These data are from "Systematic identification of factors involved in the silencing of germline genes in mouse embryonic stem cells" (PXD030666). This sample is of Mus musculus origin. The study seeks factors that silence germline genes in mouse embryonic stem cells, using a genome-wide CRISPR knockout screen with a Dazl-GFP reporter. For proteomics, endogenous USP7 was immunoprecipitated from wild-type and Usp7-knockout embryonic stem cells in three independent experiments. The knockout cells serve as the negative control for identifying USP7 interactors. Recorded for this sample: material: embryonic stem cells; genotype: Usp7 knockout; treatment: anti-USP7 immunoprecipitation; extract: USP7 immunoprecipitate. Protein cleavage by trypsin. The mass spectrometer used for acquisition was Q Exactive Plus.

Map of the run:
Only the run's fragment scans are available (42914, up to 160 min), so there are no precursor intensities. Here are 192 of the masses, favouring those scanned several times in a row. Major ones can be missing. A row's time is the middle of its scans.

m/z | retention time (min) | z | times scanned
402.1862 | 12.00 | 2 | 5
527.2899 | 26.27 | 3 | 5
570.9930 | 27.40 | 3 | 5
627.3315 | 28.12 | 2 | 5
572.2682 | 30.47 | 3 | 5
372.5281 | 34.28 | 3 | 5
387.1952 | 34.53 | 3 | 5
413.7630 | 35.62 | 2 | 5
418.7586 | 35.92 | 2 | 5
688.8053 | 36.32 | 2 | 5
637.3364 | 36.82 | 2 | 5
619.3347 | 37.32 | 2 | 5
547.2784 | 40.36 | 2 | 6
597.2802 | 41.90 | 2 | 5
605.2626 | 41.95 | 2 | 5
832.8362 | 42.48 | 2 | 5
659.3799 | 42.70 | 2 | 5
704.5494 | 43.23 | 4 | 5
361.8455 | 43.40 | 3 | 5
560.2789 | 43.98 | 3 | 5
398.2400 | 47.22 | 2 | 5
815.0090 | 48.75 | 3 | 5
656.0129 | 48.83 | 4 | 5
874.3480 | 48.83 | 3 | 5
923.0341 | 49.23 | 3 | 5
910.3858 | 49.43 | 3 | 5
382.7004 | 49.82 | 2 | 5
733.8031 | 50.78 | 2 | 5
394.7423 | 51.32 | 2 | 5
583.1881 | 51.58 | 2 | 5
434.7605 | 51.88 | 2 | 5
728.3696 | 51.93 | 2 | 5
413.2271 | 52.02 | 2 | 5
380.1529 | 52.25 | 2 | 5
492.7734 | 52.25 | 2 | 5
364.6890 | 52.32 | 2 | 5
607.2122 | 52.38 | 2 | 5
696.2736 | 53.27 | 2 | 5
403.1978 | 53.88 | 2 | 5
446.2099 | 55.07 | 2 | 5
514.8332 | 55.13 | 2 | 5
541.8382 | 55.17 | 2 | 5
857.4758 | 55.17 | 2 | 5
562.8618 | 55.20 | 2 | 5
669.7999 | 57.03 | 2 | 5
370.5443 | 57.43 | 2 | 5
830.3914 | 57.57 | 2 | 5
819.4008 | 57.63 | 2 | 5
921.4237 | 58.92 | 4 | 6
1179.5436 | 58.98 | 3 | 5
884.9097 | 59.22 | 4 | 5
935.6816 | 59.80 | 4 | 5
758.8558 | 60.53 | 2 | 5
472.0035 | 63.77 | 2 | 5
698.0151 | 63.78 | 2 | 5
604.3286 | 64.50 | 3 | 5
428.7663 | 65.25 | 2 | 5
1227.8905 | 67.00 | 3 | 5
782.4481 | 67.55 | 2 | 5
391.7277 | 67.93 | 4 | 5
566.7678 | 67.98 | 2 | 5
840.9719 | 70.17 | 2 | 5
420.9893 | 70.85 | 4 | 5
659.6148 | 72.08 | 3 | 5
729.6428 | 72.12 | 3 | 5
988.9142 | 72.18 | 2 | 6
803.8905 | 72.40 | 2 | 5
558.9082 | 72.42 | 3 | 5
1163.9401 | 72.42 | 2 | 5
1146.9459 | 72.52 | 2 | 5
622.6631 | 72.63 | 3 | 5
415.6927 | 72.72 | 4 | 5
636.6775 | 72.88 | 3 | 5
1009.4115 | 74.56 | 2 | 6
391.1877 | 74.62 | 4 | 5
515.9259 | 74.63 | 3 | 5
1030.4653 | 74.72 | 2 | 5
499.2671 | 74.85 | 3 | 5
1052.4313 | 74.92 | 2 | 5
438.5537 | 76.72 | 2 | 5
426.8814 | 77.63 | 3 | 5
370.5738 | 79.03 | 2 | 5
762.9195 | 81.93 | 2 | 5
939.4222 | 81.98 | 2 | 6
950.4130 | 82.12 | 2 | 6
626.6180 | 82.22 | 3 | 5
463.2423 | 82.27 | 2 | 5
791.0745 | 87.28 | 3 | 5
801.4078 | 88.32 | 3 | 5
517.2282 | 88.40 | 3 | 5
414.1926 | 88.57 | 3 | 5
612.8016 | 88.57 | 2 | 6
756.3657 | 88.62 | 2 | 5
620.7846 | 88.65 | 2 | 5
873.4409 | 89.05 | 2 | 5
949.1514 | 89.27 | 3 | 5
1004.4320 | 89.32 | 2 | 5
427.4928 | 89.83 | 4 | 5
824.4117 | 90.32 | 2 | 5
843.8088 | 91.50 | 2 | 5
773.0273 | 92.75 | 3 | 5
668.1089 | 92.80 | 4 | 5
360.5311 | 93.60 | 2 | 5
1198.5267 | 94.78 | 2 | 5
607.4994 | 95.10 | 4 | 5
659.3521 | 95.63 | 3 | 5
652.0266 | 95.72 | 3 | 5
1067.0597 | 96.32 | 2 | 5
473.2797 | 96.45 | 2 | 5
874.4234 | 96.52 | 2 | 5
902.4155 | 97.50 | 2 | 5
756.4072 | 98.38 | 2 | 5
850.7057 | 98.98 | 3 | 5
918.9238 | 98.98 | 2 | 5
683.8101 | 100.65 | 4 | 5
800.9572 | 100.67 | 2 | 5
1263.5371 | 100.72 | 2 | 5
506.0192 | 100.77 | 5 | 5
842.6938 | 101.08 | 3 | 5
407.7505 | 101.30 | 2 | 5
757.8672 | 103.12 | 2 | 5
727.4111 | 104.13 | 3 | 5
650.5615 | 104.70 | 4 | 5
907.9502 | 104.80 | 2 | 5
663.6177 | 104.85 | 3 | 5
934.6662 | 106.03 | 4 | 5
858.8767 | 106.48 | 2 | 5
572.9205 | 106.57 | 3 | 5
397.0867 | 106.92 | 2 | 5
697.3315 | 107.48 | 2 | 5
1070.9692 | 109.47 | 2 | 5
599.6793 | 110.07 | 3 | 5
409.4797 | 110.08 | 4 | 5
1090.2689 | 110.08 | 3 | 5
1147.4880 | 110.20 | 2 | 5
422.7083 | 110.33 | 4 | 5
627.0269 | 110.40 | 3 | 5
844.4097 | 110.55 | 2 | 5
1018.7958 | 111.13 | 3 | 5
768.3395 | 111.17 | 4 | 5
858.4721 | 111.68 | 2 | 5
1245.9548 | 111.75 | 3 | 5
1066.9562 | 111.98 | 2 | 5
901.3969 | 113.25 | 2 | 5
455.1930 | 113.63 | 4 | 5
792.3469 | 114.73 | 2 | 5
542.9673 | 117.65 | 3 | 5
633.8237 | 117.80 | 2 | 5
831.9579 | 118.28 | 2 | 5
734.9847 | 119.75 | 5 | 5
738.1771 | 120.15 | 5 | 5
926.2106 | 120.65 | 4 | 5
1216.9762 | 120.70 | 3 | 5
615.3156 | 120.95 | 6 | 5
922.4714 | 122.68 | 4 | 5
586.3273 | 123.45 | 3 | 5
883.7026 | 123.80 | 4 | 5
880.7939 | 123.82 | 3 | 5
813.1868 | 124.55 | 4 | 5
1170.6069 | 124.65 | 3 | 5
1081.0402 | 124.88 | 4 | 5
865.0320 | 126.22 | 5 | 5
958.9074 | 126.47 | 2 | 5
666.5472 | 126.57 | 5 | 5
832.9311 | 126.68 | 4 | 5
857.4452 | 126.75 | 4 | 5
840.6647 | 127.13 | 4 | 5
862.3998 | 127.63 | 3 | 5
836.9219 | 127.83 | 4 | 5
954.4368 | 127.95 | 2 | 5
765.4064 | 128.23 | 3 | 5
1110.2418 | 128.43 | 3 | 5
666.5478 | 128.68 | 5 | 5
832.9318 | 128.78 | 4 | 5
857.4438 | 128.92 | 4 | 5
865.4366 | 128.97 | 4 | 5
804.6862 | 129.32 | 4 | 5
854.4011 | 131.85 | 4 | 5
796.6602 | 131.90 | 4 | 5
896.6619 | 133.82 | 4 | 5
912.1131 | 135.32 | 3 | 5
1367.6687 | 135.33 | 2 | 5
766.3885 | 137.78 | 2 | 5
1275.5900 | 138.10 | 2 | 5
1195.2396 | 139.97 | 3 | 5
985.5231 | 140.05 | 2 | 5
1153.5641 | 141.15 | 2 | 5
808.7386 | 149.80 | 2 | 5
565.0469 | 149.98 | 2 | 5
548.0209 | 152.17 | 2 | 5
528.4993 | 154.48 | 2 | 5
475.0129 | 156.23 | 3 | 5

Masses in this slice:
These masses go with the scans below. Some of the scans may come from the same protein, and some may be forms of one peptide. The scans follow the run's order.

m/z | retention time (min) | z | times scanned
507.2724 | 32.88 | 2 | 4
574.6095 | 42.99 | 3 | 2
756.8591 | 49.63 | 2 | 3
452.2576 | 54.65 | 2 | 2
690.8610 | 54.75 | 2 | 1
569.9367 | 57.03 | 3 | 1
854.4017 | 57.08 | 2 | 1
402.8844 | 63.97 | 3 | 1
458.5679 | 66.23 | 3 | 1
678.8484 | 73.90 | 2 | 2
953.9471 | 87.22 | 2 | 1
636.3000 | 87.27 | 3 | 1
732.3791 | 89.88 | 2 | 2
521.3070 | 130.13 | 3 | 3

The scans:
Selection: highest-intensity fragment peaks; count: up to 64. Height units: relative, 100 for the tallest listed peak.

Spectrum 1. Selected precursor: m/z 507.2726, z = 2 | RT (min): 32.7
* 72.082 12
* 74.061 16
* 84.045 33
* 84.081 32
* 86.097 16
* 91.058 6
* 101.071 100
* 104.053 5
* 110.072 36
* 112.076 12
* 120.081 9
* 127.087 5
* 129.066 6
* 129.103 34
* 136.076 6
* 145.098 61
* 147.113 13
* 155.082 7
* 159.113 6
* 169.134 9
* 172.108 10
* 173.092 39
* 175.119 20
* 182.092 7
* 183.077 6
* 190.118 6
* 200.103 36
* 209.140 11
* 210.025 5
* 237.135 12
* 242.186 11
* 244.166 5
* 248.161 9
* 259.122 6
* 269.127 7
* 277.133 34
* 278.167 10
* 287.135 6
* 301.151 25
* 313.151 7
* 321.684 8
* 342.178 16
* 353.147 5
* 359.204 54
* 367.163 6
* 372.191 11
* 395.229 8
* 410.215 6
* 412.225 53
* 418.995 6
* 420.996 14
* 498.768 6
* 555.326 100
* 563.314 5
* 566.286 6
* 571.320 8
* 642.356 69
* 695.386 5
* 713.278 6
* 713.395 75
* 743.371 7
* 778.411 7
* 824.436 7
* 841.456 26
Assigned peaks:
175.119 y1
359.204 y3
555.326 y5
278.167 y5++
642.356 y6
321.684 y6++
713.395 y7
841.456 y8
173.092 b2
301.151 b3
372.191 b4
342.178 y3-NH3
695.386 y7-H2O
412.225 y8-H2O++
155.082 b2-H2O
74.061 a1
145.098 a2
172.108 AQ-CO internal
200.103 AQ internal
269.127 QAS-H2O internal
287.135 QAS internal
72.082 immonium V
84.045 immonium Q-NH3
101.071 immonium Q
Suggested sequence: TAQASPVPSR
Conf.: confident, 99%
Protein: Centriole and centriolar satellite protein OFD1 (Ofd1, Q80Z25)

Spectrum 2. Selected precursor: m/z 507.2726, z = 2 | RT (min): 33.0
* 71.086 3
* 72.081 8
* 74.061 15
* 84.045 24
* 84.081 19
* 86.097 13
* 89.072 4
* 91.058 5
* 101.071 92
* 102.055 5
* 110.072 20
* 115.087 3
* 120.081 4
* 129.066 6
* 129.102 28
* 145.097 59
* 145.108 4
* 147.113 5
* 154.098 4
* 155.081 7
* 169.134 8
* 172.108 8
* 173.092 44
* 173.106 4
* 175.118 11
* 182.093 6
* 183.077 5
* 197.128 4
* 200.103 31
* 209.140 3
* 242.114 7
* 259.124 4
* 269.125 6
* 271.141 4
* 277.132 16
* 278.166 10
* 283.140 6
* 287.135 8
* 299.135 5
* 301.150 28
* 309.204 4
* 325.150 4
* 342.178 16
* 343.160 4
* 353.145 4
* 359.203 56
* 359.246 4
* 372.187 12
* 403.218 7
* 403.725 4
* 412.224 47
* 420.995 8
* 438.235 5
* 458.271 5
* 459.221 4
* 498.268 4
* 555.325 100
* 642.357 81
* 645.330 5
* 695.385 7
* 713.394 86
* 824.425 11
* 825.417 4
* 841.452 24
The same precursor as scan 1 and at about the same time. Recurring here: that scan's b4, y1, y3, y5, y5++, y6, y7 and y8.
Assigned peaks:
175.118 y1
359.203 y3
458.271 y4
555.325 y5
278.166 y5++
642.357 y6
713.394 y7
841.452 y8
173.092 b2
301.150 b3
372.187 b4
459.221 b5
342.178 y3-NH3
695.385 y7-H2O
824.425 y8-NH3
412.224 y8-H2O++
155.081 b2-H2O
283.140 b3-H2O
74.061 a1
145.097 a2
498.268 precursor-H2O++
169.134 PV-CO internal
172.108 AQ-CO internal
197.128 PV internal
200.103 AQ internal
269.125 QAS-H2O internal
271.141 AQA internal
287.135 QAS internal
72.081 immonium V
84.045 immonium Q-NH3
101.071 immonium Q
Suggested sequence: TAQASPVPSR
Conf.: confident, 99%
Protein: Centriole and centriolar satellite protein OFD1 (Ofd1, Q80Z25)

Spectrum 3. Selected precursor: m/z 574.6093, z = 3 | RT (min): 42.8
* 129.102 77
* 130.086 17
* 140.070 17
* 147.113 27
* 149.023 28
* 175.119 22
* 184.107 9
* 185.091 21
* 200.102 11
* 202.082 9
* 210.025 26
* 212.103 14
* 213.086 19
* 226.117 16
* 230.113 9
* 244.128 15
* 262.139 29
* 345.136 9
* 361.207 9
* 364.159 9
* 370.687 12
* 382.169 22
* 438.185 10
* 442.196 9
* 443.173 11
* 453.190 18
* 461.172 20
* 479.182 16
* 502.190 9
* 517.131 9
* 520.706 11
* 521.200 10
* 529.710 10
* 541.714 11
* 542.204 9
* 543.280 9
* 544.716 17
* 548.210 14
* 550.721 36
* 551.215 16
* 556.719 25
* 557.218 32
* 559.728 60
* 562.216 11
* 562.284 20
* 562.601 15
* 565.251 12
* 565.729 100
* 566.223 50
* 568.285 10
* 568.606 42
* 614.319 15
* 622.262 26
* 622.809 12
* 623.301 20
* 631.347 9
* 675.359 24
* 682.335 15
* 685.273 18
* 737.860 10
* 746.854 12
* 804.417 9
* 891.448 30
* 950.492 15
Assigned peaks:
147.113 y1
262.139 y2
361.207 y3
562.284 y5
675.359 y6
804.417 y7
891.448 y8
682.335 y12++
746.854 y13++
230.113 b2
129.102 y1-H2O
130.086 y1-NH3
244.128 y2-H2O
622.809 y11-H2O++
623.301 y11-NH3++
737.860 y13-H2O++
212.103 b2-H2O
213.086 b2-NH3
442.196 b4-H2O
443.173 b4-NH3
685.273 b6-H2O
568.606 precursor-H2O+++
Suggested sequence: QTETQDKSELSNVDK
Conf.: confident, 99%
Protein: Centriole and centriolar satellite protein OFD1 (Ofd1, Q80Z25)

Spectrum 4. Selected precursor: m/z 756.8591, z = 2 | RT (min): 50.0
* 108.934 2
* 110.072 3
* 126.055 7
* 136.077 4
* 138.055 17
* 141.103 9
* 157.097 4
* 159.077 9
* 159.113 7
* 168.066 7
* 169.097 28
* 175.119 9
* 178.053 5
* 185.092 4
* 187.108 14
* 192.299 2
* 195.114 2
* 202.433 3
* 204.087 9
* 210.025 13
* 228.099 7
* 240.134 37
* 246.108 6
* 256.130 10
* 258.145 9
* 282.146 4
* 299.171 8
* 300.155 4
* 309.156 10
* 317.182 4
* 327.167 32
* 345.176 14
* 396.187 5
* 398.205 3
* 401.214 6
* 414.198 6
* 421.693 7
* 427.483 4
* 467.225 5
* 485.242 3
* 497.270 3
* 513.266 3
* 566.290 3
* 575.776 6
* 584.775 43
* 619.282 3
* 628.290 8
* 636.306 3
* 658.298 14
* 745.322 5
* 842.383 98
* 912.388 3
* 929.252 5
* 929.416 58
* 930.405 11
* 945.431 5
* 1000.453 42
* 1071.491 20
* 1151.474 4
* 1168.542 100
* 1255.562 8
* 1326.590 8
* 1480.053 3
Assigned peaks:
175.119 y1
401.214 y3
658.298 y5
745.322 y6
842.383 y7
421.693 y7++
929.416 y8
1000.453 y9
1071.491 y10
1168.542 y11
584.775 y11++
1255.562 y12
628.290 y12++
187.108 b2
258.145 b3
345.176 b4
513.266 b6
912.388 y8-NH3
575.776 y11-H2O++
619.282 y12-H2O++
169.097 b2-H2O
240.134 b3-H2O
327.167 b4-H2O
566.290 b7-H2O
159.113 a2
317.182 a4
157.097 SP-CO internal
159.077 SA internal
185.092 SP internal
228.099 SAS-H2O internal
246.108 SAS internal
256.130 ASP internal
282.146 PSP internal
Suggested sequence: VSASPAASPSPC(cam)PER
Conf.: confident, 99%
Protein: Centriole and centriolar satellite protein OFD1 (Ofd1, Q80Z25)

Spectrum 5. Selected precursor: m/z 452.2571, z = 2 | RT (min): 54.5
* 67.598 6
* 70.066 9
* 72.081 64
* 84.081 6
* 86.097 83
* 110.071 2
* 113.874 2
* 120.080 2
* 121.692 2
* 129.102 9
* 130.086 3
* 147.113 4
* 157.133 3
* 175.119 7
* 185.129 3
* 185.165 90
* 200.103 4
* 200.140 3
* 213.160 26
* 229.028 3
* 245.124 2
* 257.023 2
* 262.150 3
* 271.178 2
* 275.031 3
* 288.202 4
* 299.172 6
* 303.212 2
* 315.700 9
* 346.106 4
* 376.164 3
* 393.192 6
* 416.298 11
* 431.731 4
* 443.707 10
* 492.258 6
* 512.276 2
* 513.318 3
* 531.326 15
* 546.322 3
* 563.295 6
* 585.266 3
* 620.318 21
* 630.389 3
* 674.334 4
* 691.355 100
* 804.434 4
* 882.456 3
Assigned peaks:
175.119 y1
262.150 y2
393.192 y3
492.258 y4
563.295 y5
620.318 y6
691.355 y7
804.434 y8
213.160 b2
245.124 y2-NH3
376.164 y3-NH3
674.334 y7-NH3
185.165 a2
157.133 IA-CO internal
185.129 IA internal
200.103 AGA internal
299.172 AGAV internal
72.081 immonium V
86.097 immonium L/I
Suggested sequence: VIAGAVMSR
Conf.: confident, 99%
Protein: Centriole and centriolar satellite protein OFD1 (Ofd1, Q80Z25)

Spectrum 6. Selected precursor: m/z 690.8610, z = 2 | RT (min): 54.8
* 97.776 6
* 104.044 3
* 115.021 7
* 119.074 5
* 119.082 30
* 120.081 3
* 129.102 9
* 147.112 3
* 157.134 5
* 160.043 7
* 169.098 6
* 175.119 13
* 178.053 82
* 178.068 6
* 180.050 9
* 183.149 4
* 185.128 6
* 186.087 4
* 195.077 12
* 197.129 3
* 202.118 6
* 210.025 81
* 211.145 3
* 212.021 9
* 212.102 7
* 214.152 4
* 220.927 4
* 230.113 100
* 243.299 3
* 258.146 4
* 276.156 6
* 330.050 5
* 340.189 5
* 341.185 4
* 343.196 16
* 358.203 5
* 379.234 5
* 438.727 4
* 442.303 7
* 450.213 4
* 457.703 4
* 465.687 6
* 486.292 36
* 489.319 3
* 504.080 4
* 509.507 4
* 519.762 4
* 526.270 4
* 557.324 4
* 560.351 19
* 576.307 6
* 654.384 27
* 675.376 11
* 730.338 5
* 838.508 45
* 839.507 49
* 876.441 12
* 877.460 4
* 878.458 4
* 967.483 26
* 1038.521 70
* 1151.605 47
Assigned peaks:
175.119 y1
489.319 y4
560.351 y5
675.376 y6
967.483 y8
1038.521 y9
519.762 y9++
1151.605 y10
576.307 y10++
230.113 b2
343.196 b3
212.102 b2-H2O
202.118 a2
258.146 ASV internal
Suggested sequence: TQIAEYDASVKR
Conf.: confident, 99%
Protein: Centriole and centriolar satellite protein OFD1 (Ofd1, Q80Z25)

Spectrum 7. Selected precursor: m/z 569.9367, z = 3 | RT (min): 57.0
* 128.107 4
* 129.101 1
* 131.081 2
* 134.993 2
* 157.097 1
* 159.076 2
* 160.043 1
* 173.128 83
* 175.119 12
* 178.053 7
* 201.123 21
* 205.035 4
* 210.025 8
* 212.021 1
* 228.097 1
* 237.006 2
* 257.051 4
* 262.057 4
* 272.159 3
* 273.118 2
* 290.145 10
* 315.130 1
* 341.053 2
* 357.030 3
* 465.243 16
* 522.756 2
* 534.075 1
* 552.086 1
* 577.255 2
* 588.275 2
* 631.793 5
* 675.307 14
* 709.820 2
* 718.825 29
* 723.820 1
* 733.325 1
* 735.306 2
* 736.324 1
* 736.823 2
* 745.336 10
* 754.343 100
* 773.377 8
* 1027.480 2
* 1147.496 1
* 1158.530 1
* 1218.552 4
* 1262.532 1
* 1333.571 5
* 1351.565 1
Assigned peaks:
175.119 y1
290.145 y2
577.255 y5
773.377 y7
465.243 y8++
522.756 y9++
588.275 y10++
631.793 y11++
675.307 y12++
718.825 y13++
754.343 y14++
201.123 b2
272.159 b3
273.118 y2-NH3
1027.480 y9-NH3
745.336 y14-H2O++
173.128 a2
131.081 AS-CO internal
159.076 AS internal
Suggested sequence: SIASSSMDRPVSAEDR
Conf.: confident, 99%
Protein: Centriole and centriolar satellite protein OFD1 (Ofd1, Q80Z25)

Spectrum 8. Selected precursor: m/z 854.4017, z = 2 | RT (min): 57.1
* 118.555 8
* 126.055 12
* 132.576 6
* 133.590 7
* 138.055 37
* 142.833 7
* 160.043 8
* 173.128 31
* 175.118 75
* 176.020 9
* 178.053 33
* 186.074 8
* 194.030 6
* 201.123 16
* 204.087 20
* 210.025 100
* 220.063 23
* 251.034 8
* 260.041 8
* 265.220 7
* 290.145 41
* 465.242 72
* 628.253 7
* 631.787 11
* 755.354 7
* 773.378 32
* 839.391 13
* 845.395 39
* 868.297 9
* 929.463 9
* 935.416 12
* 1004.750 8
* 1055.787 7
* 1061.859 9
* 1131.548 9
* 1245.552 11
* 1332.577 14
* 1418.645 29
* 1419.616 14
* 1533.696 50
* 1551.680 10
The same neutral mass as scan 7, in a different charge state and at about the same time. The peaks in common include scan 7's b2, y1, y2, y7, y8++ and y11++.
Assigned peaks:
175.118 y1
290.145 y2
773.378 y7
929.463 y8
465.242 y8++
631.787 y11++
201.123 b2
935.416 b9
1131.548 b11
1418.645 b14
1533.696 b15
755.354 y7-H2O
1245.552 y11-NH3
1332.577 y12-NH3
1419.616 y13-NH3
173.128 a2
845.395 precursor-H2O++
Suggested sequence: SIASSSMDRPVSAEDR
Conf.: probable, 90%
Protein: Centriole and centriolar satellite protein OFD1 (Ofd1, Q80Z25)

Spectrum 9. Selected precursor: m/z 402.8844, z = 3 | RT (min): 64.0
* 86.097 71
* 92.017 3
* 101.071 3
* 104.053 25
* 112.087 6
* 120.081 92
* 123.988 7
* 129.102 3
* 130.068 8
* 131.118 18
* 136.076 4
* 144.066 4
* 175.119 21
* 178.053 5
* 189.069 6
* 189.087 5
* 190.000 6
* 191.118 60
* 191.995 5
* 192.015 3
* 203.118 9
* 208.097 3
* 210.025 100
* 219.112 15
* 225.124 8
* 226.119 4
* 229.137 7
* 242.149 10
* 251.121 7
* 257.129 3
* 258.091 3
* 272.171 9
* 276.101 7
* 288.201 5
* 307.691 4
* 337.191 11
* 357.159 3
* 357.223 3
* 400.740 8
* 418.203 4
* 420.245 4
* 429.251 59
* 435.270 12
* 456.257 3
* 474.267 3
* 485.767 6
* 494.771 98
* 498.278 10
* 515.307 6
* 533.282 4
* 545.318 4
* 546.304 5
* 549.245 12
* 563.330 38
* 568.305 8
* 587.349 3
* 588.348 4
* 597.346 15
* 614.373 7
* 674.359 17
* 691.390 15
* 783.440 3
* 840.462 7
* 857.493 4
Assigned peaks:
175.119 y1
272.171 y2
515.307 y4
614.373 y5
307.691 y5++
357.223 y6++
400.740 y7++
857.493 y8
429.251 y8++
494.771 y9++
568.305 y10++
219.112 b2
498.278 y4-NH3
597.346 y5-NH3
783.440 y7-NH3
840.462 y8-NH3
420.245 y8-H2O++
485.767 y9-H2O++
191.118 a2
189.069 MG internal
258.091 MGS-H2O internal
276.101 MGS internal
104.053 immonium M
112.087 immonium R-NH3
120.081 immonium F
Suggested sequence: AFMGSVVSRPR
Conf.: confident, 99%
Protein: Centriole and centriolar satellite protein OFD1 (Ofd1, Q80Z25)

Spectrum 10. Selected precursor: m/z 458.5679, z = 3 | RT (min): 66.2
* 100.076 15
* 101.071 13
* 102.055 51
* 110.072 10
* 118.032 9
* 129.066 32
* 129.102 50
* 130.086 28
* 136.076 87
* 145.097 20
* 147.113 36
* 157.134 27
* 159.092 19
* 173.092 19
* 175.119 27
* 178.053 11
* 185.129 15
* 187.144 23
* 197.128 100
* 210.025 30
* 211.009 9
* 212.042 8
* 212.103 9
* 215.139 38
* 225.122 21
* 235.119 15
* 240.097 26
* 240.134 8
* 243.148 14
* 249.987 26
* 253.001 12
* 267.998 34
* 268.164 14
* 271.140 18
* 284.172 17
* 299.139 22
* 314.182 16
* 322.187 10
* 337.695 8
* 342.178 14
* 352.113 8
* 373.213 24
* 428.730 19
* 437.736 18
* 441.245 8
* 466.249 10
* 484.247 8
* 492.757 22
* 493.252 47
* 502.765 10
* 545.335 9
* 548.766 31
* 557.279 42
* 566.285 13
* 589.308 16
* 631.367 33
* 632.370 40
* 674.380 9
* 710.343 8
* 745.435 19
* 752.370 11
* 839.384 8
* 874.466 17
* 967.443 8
Assigned peaks:
147.113 y1
545.335 y4
674.380 y5
337.695 y5++
373.213 y6++
874.466 y7
437.736 y7++
566.285 y9++
129.102 y1-H2O
130.086 y1-NH3
428.730 y7-H2O++
492.757 y8-H2O++
493.252 y8-NH3++
557.279 y9-H2O++
225.122 b2-H2O
967.443 b8-H2O
102.055 a1
215.139 a2
101.071 immonium Q
Suggested sequence: ELEQEAERLEK
Conf.: confident, 99%
Protein: Centriole and centriolar satellite protein OFD1 (Ofd1, Q80Z25)

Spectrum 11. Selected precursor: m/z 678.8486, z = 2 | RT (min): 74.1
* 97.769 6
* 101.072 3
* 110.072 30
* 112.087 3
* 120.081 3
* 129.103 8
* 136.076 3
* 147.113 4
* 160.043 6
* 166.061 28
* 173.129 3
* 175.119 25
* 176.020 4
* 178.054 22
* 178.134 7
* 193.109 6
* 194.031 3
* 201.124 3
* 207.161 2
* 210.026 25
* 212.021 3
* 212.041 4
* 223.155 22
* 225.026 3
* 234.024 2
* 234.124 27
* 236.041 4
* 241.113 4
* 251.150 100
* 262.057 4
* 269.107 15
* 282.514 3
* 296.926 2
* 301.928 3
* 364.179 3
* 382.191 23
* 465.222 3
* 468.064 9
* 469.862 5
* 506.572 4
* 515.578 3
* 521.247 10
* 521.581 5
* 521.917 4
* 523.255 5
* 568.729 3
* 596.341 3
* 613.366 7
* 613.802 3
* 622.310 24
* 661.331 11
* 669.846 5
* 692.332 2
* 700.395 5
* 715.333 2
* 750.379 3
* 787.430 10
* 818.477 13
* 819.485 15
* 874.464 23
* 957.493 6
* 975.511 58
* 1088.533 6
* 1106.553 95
Assigned peaks:
175.119 y1
613.366 y5
700.395 y6
787.430 y7
874.464 y8
975.511 y9
1106.553 y10
622.310 y11++
251.150 b2
382.191 b3
596.341 y5-NH3
957.493 y9-H2O
1088.533 y10-H2O
613.802 y11-NH3++
364.179 b3-H2O
223.155 a2
669.846 precursor-H2O++
241.113 HM-CO internal
269.107 HM internal
110.072 immonium H
112.087 immonium R-NH3
Suggested sequence: LHMTSSSPLLDR
Conf.: confident, 99%
Protein: Centriole and centriolar satellite protein OFD1 (Ofd1, Q80Z25)

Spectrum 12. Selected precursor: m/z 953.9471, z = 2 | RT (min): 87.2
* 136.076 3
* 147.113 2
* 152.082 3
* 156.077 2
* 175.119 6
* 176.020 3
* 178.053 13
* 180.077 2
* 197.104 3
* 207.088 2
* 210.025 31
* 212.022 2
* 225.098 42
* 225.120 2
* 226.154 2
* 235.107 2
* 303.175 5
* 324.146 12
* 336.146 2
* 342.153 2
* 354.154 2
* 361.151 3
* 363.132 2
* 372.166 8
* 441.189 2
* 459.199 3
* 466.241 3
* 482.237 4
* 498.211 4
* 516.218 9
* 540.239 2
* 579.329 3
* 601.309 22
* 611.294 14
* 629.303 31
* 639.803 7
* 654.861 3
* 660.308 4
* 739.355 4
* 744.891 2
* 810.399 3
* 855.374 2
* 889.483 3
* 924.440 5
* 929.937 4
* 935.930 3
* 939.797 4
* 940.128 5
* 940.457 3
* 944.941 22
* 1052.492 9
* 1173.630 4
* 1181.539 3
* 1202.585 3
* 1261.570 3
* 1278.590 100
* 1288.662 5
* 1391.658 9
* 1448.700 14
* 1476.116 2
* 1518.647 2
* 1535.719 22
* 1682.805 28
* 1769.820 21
Assigned peaks:
175.119 y1
303.175 y2
466.241 y3
579.329 y4
739.355 y5
810.399 y6
924.440 y7
1052.492 y8
1181.539 y9
1278.590 y10
639.803 y10++
1391.658 y11
1448.700 y12
1535.719 y13
1682.805 y14
1769.820 y15
225.098 b2
372.166 b3
459.199 b4
516.218 b5
629.303 b6
1261.570 y10-NH3
207.088 b2-H2O
354.154 b3-H2O
441.189 b4-H2O
498.211 b5-H2O
611.294 b6-H2O
540.239 b10-H2O++
197.104 a2
601.309 a6
944.941 precursor-H2O++
235.107 SF internal
136.076 immonium Y
Suggested sequence: HSFSGLPEQNAC(cam)LYQR
Conf.: confident, 99%
Protein: Centriole and centriolar satellite protein OFD1 (Ofd1, Q80Z25)

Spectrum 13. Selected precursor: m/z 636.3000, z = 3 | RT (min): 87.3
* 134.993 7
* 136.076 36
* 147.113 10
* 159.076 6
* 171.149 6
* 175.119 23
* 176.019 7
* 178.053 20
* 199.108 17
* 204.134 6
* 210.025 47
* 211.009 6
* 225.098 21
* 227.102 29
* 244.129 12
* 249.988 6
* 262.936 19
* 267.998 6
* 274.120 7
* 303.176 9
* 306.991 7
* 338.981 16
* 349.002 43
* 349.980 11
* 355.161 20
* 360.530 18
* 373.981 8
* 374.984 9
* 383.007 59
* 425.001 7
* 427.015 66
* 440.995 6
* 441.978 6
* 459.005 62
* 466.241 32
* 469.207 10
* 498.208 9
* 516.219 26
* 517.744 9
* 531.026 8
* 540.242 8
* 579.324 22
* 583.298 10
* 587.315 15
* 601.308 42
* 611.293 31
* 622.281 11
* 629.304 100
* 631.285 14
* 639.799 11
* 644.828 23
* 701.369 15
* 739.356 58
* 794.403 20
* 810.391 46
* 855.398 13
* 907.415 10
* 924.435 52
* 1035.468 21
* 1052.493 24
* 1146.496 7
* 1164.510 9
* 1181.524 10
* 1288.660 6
Same neutral mass as scan 12, in a different charge state and at about the same time. Recurring here: scan 12's y2, y3, y4, y5, y6, y7, y8 and y10++.
Assigned peaks:
175.119 y1
303.176 y2
466.241 y3
579.324 y4
739.356 y5
810.391 y6
924.435 y7
1052.493 y8
639.799 y10++
225.098 b2
516.219 b5
629.304 b6
855.398 b8
907.415 y7-NH3
1035.468 y8-NH3
1164.510 y9-NH3
631.285 y10-NH3++
498.208 b5-H2O
611.293 b6-H2O
601.308 a6
199.108 PE-CO internal
227.102 PE internal
274.120 C(cam)L internal
355.161 PEQ internal
469.207 PEQN internal
540.242 PEQNA internal
136.076 immonium Y
Suggested sequence: HSFSGLPEQNAC(cam)LYQR
Conf.: confident, 99%
Protein: Centriole and centriolar satellite protein OFD1 (Ofd1, Q80Z25)

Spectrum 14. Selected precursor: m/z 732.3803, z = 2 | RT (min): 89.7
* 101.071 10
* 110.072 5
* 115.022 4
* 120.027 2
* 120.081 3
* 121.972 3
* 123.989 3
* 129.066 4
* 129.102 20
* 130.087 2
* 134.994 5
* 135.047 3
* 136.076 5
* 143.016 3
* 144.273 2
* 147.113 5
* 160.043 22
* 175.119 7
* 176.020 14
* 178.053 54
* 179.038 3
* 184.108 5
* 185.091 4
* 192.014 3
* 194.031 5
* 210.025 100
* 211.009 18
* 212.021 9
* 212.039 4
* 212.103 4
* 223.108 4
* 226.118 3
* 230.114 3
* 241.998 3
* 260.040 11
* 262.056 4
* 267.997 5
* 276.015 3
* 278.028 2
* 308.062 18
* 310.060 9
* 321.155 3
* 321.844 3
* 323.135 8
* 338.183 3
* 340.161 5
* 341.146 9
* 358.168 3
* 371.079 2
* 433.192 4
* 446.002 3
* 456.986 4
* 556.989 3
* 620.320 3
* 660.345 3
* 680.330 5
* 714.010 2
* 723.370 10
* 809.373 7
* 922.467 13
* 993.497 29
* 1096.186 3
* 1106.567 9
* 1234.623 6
Assigned peaks:
175.119 y1
338.183 y2
680.330 y5
809.373 y6
922.467 y7
993.497 y8
1106.567 y9
1234.623 y10
230.114 b2
358.168 b3
321.155 y2-NH3
212.103 b2-H2O
340.161 b3-H2O
341.146 b3-NH3
101.071 a1
723.370 precursor-H2O++
136.076 immonium Y
Suggested sequence: QTQIALENEVYR
Conf.: confident, 99%
Protein: Centriole and centriolar satellite protein OFD1 (Ofd1, Q80Z25)

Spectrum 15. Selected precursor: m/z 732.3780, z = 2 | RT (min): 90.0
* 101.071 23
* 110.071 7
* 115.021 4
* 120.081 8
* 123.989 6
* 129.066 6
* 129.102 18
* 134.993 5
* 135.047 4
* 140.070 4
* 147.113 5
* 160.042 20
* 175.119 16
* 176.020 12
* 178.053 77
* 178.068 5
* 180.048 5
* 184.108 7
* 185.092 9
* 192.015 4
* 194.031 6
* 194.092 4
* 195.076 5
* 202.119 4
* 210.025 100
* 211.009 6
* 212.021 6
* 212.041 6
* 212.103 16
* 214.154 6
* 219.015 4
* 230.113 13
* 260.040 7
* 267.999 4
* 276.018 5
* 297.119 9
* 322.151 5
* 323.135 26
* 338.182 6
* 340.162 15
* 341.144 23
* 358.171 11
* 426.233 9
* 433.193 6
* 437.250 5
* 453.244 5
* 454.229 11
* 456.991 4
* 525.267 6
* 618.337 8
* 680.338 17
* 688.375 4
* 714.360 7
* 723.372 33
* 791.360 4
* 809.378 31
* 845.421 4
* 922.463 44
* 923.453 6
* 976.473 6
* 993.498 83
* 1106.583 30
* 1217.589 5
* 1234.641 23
Same precursor as scan 14 and at about the same time. The peaks in common include that scan's y1, y2, y5, y6, y7, y8, y9 and y10.
Assigned peaks:
175.119 y1
338.182 y2
437.250 y3
680.338 y5
809.378 y6
922.463 y7
993.498 y8
1106.583 y9
1234.641 y10
230.113 b2
358.171 b3
791.360 y6-H2O
976.473 y8-NH3
212.103 b2-H2O
340.162 b3-H2O
341.144 b3-NH3
453.244 b4-H2O
454.229 b4-NH3
525.267 b5-NH3
101.071 a1
202.119 a2
723.372 precursor-H2O++
Suggested sequence: QTQIALENEVYR
Conf.: confident, 99%
Protein: Centriole and centriolar satellite protein OFD1 (Ofd1, Q80Z25)

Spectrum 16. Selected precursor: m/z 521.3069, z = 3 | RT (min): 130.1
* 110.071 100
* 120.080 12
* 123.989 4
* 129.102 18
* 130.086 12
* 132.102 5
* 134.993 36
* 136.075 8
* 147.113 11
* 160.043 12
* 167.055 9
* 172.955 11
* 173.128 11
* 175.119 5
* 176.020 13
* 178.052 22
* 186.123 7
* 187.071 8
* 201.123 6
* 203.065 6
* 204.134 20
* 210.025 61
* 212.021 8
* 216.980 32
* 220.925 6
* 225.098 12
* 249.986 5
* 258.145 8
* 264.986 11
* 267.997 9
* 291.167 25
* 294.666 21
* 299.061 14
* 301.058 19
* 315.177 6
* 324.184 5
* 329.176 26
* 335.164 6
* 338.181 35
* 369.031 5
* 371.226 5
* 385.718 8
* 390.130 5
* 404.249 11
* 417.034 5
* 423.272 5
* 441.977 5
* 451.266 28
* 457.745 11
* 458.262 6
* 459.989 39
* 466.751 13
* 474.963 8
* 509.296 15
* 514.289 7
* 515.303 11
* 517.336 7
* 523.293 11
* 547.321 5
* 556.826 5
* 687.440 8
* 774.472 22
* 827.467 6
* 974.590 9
Assigned peaks:
147.113 y1
204.134 y2
291.167 y3
404.249 y4
517.336 y5
687.440 y7
774.472 y8
974.590 y10
225.098 b2
338.181 b3
451.266 b4
294.666 b5++
466.751 b9++
523.293 b10++
129.102 y1-H2O
130.086 y1-NH3
186.123 y2-H2O
547.321 y11-H2O++
329.176 b6-H2O++
385.718 b7-H2O++
457.745 b9-H2O++
514.289 b10-H2O++
423.272 a4
515.303 precursor-H2O+++
173.128 SL-CO internal
201.123 SL internal
258.145 LSG internal
371.226 LSGL internal
110.071 immonium H
Suggested sequence: HSLIHSLSGLLLSGK
Conf.: confident, 99%
Protein: Centriole and centriolar satellite protein OFD1 (Ofd1, Q80Z25)

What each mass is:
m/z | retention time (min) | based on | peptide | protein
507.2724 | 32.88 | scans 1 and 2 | TAQASPVPSR | Ofd1
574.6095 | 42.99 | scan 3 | QTETQDKSELSNVDK | Ofd1
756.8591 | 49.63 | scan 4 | VSASPAASPSPC(cam)PER | Ofd1
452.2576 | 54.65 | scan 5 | VIAGAVMSR | Ofd1
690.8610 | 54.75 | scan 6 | TQIAEYDASVKR | Ofd1
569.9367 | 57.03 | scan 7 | SIASSSMDRPVSAEDR | Ofd1
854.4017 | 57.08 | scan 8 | SIASSSMDRPVSAEDR | Ofd1
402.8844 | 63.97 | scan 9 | AFMGSVVSRPR | Ofd1
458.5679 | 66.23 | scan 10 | ELEQEAERLEK | Ofd1
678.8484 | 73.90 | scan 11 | LHMTSSSPLLDR | Ofd1
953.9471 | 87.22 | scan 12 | HSFSGLPEQNAC(cam)LYQR | Ofd1
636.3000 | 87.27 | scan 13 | HSFSGLPEQNAC(cam)LYQR | Ofd1
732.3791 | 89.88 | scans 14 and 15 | QTQIALENEVYR | Ofd1
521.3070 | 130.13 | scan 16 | HSLIHSLSGLLLSGK | Ofd1

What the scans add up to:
- Scans 1, 2, 3, 4, 5, 6, 7, 8, 9, 10, 11, 12, 13, 14, 15 and 16: 12 peptides of Centriole and centriolar satellite protein OFD1 (Ofd1, Q80Z25). These scans cover residues 523-534, 548-559, 563-577, 599-607, 638-648, 682-697, 718-728 and 760-827 of its 1017 residues.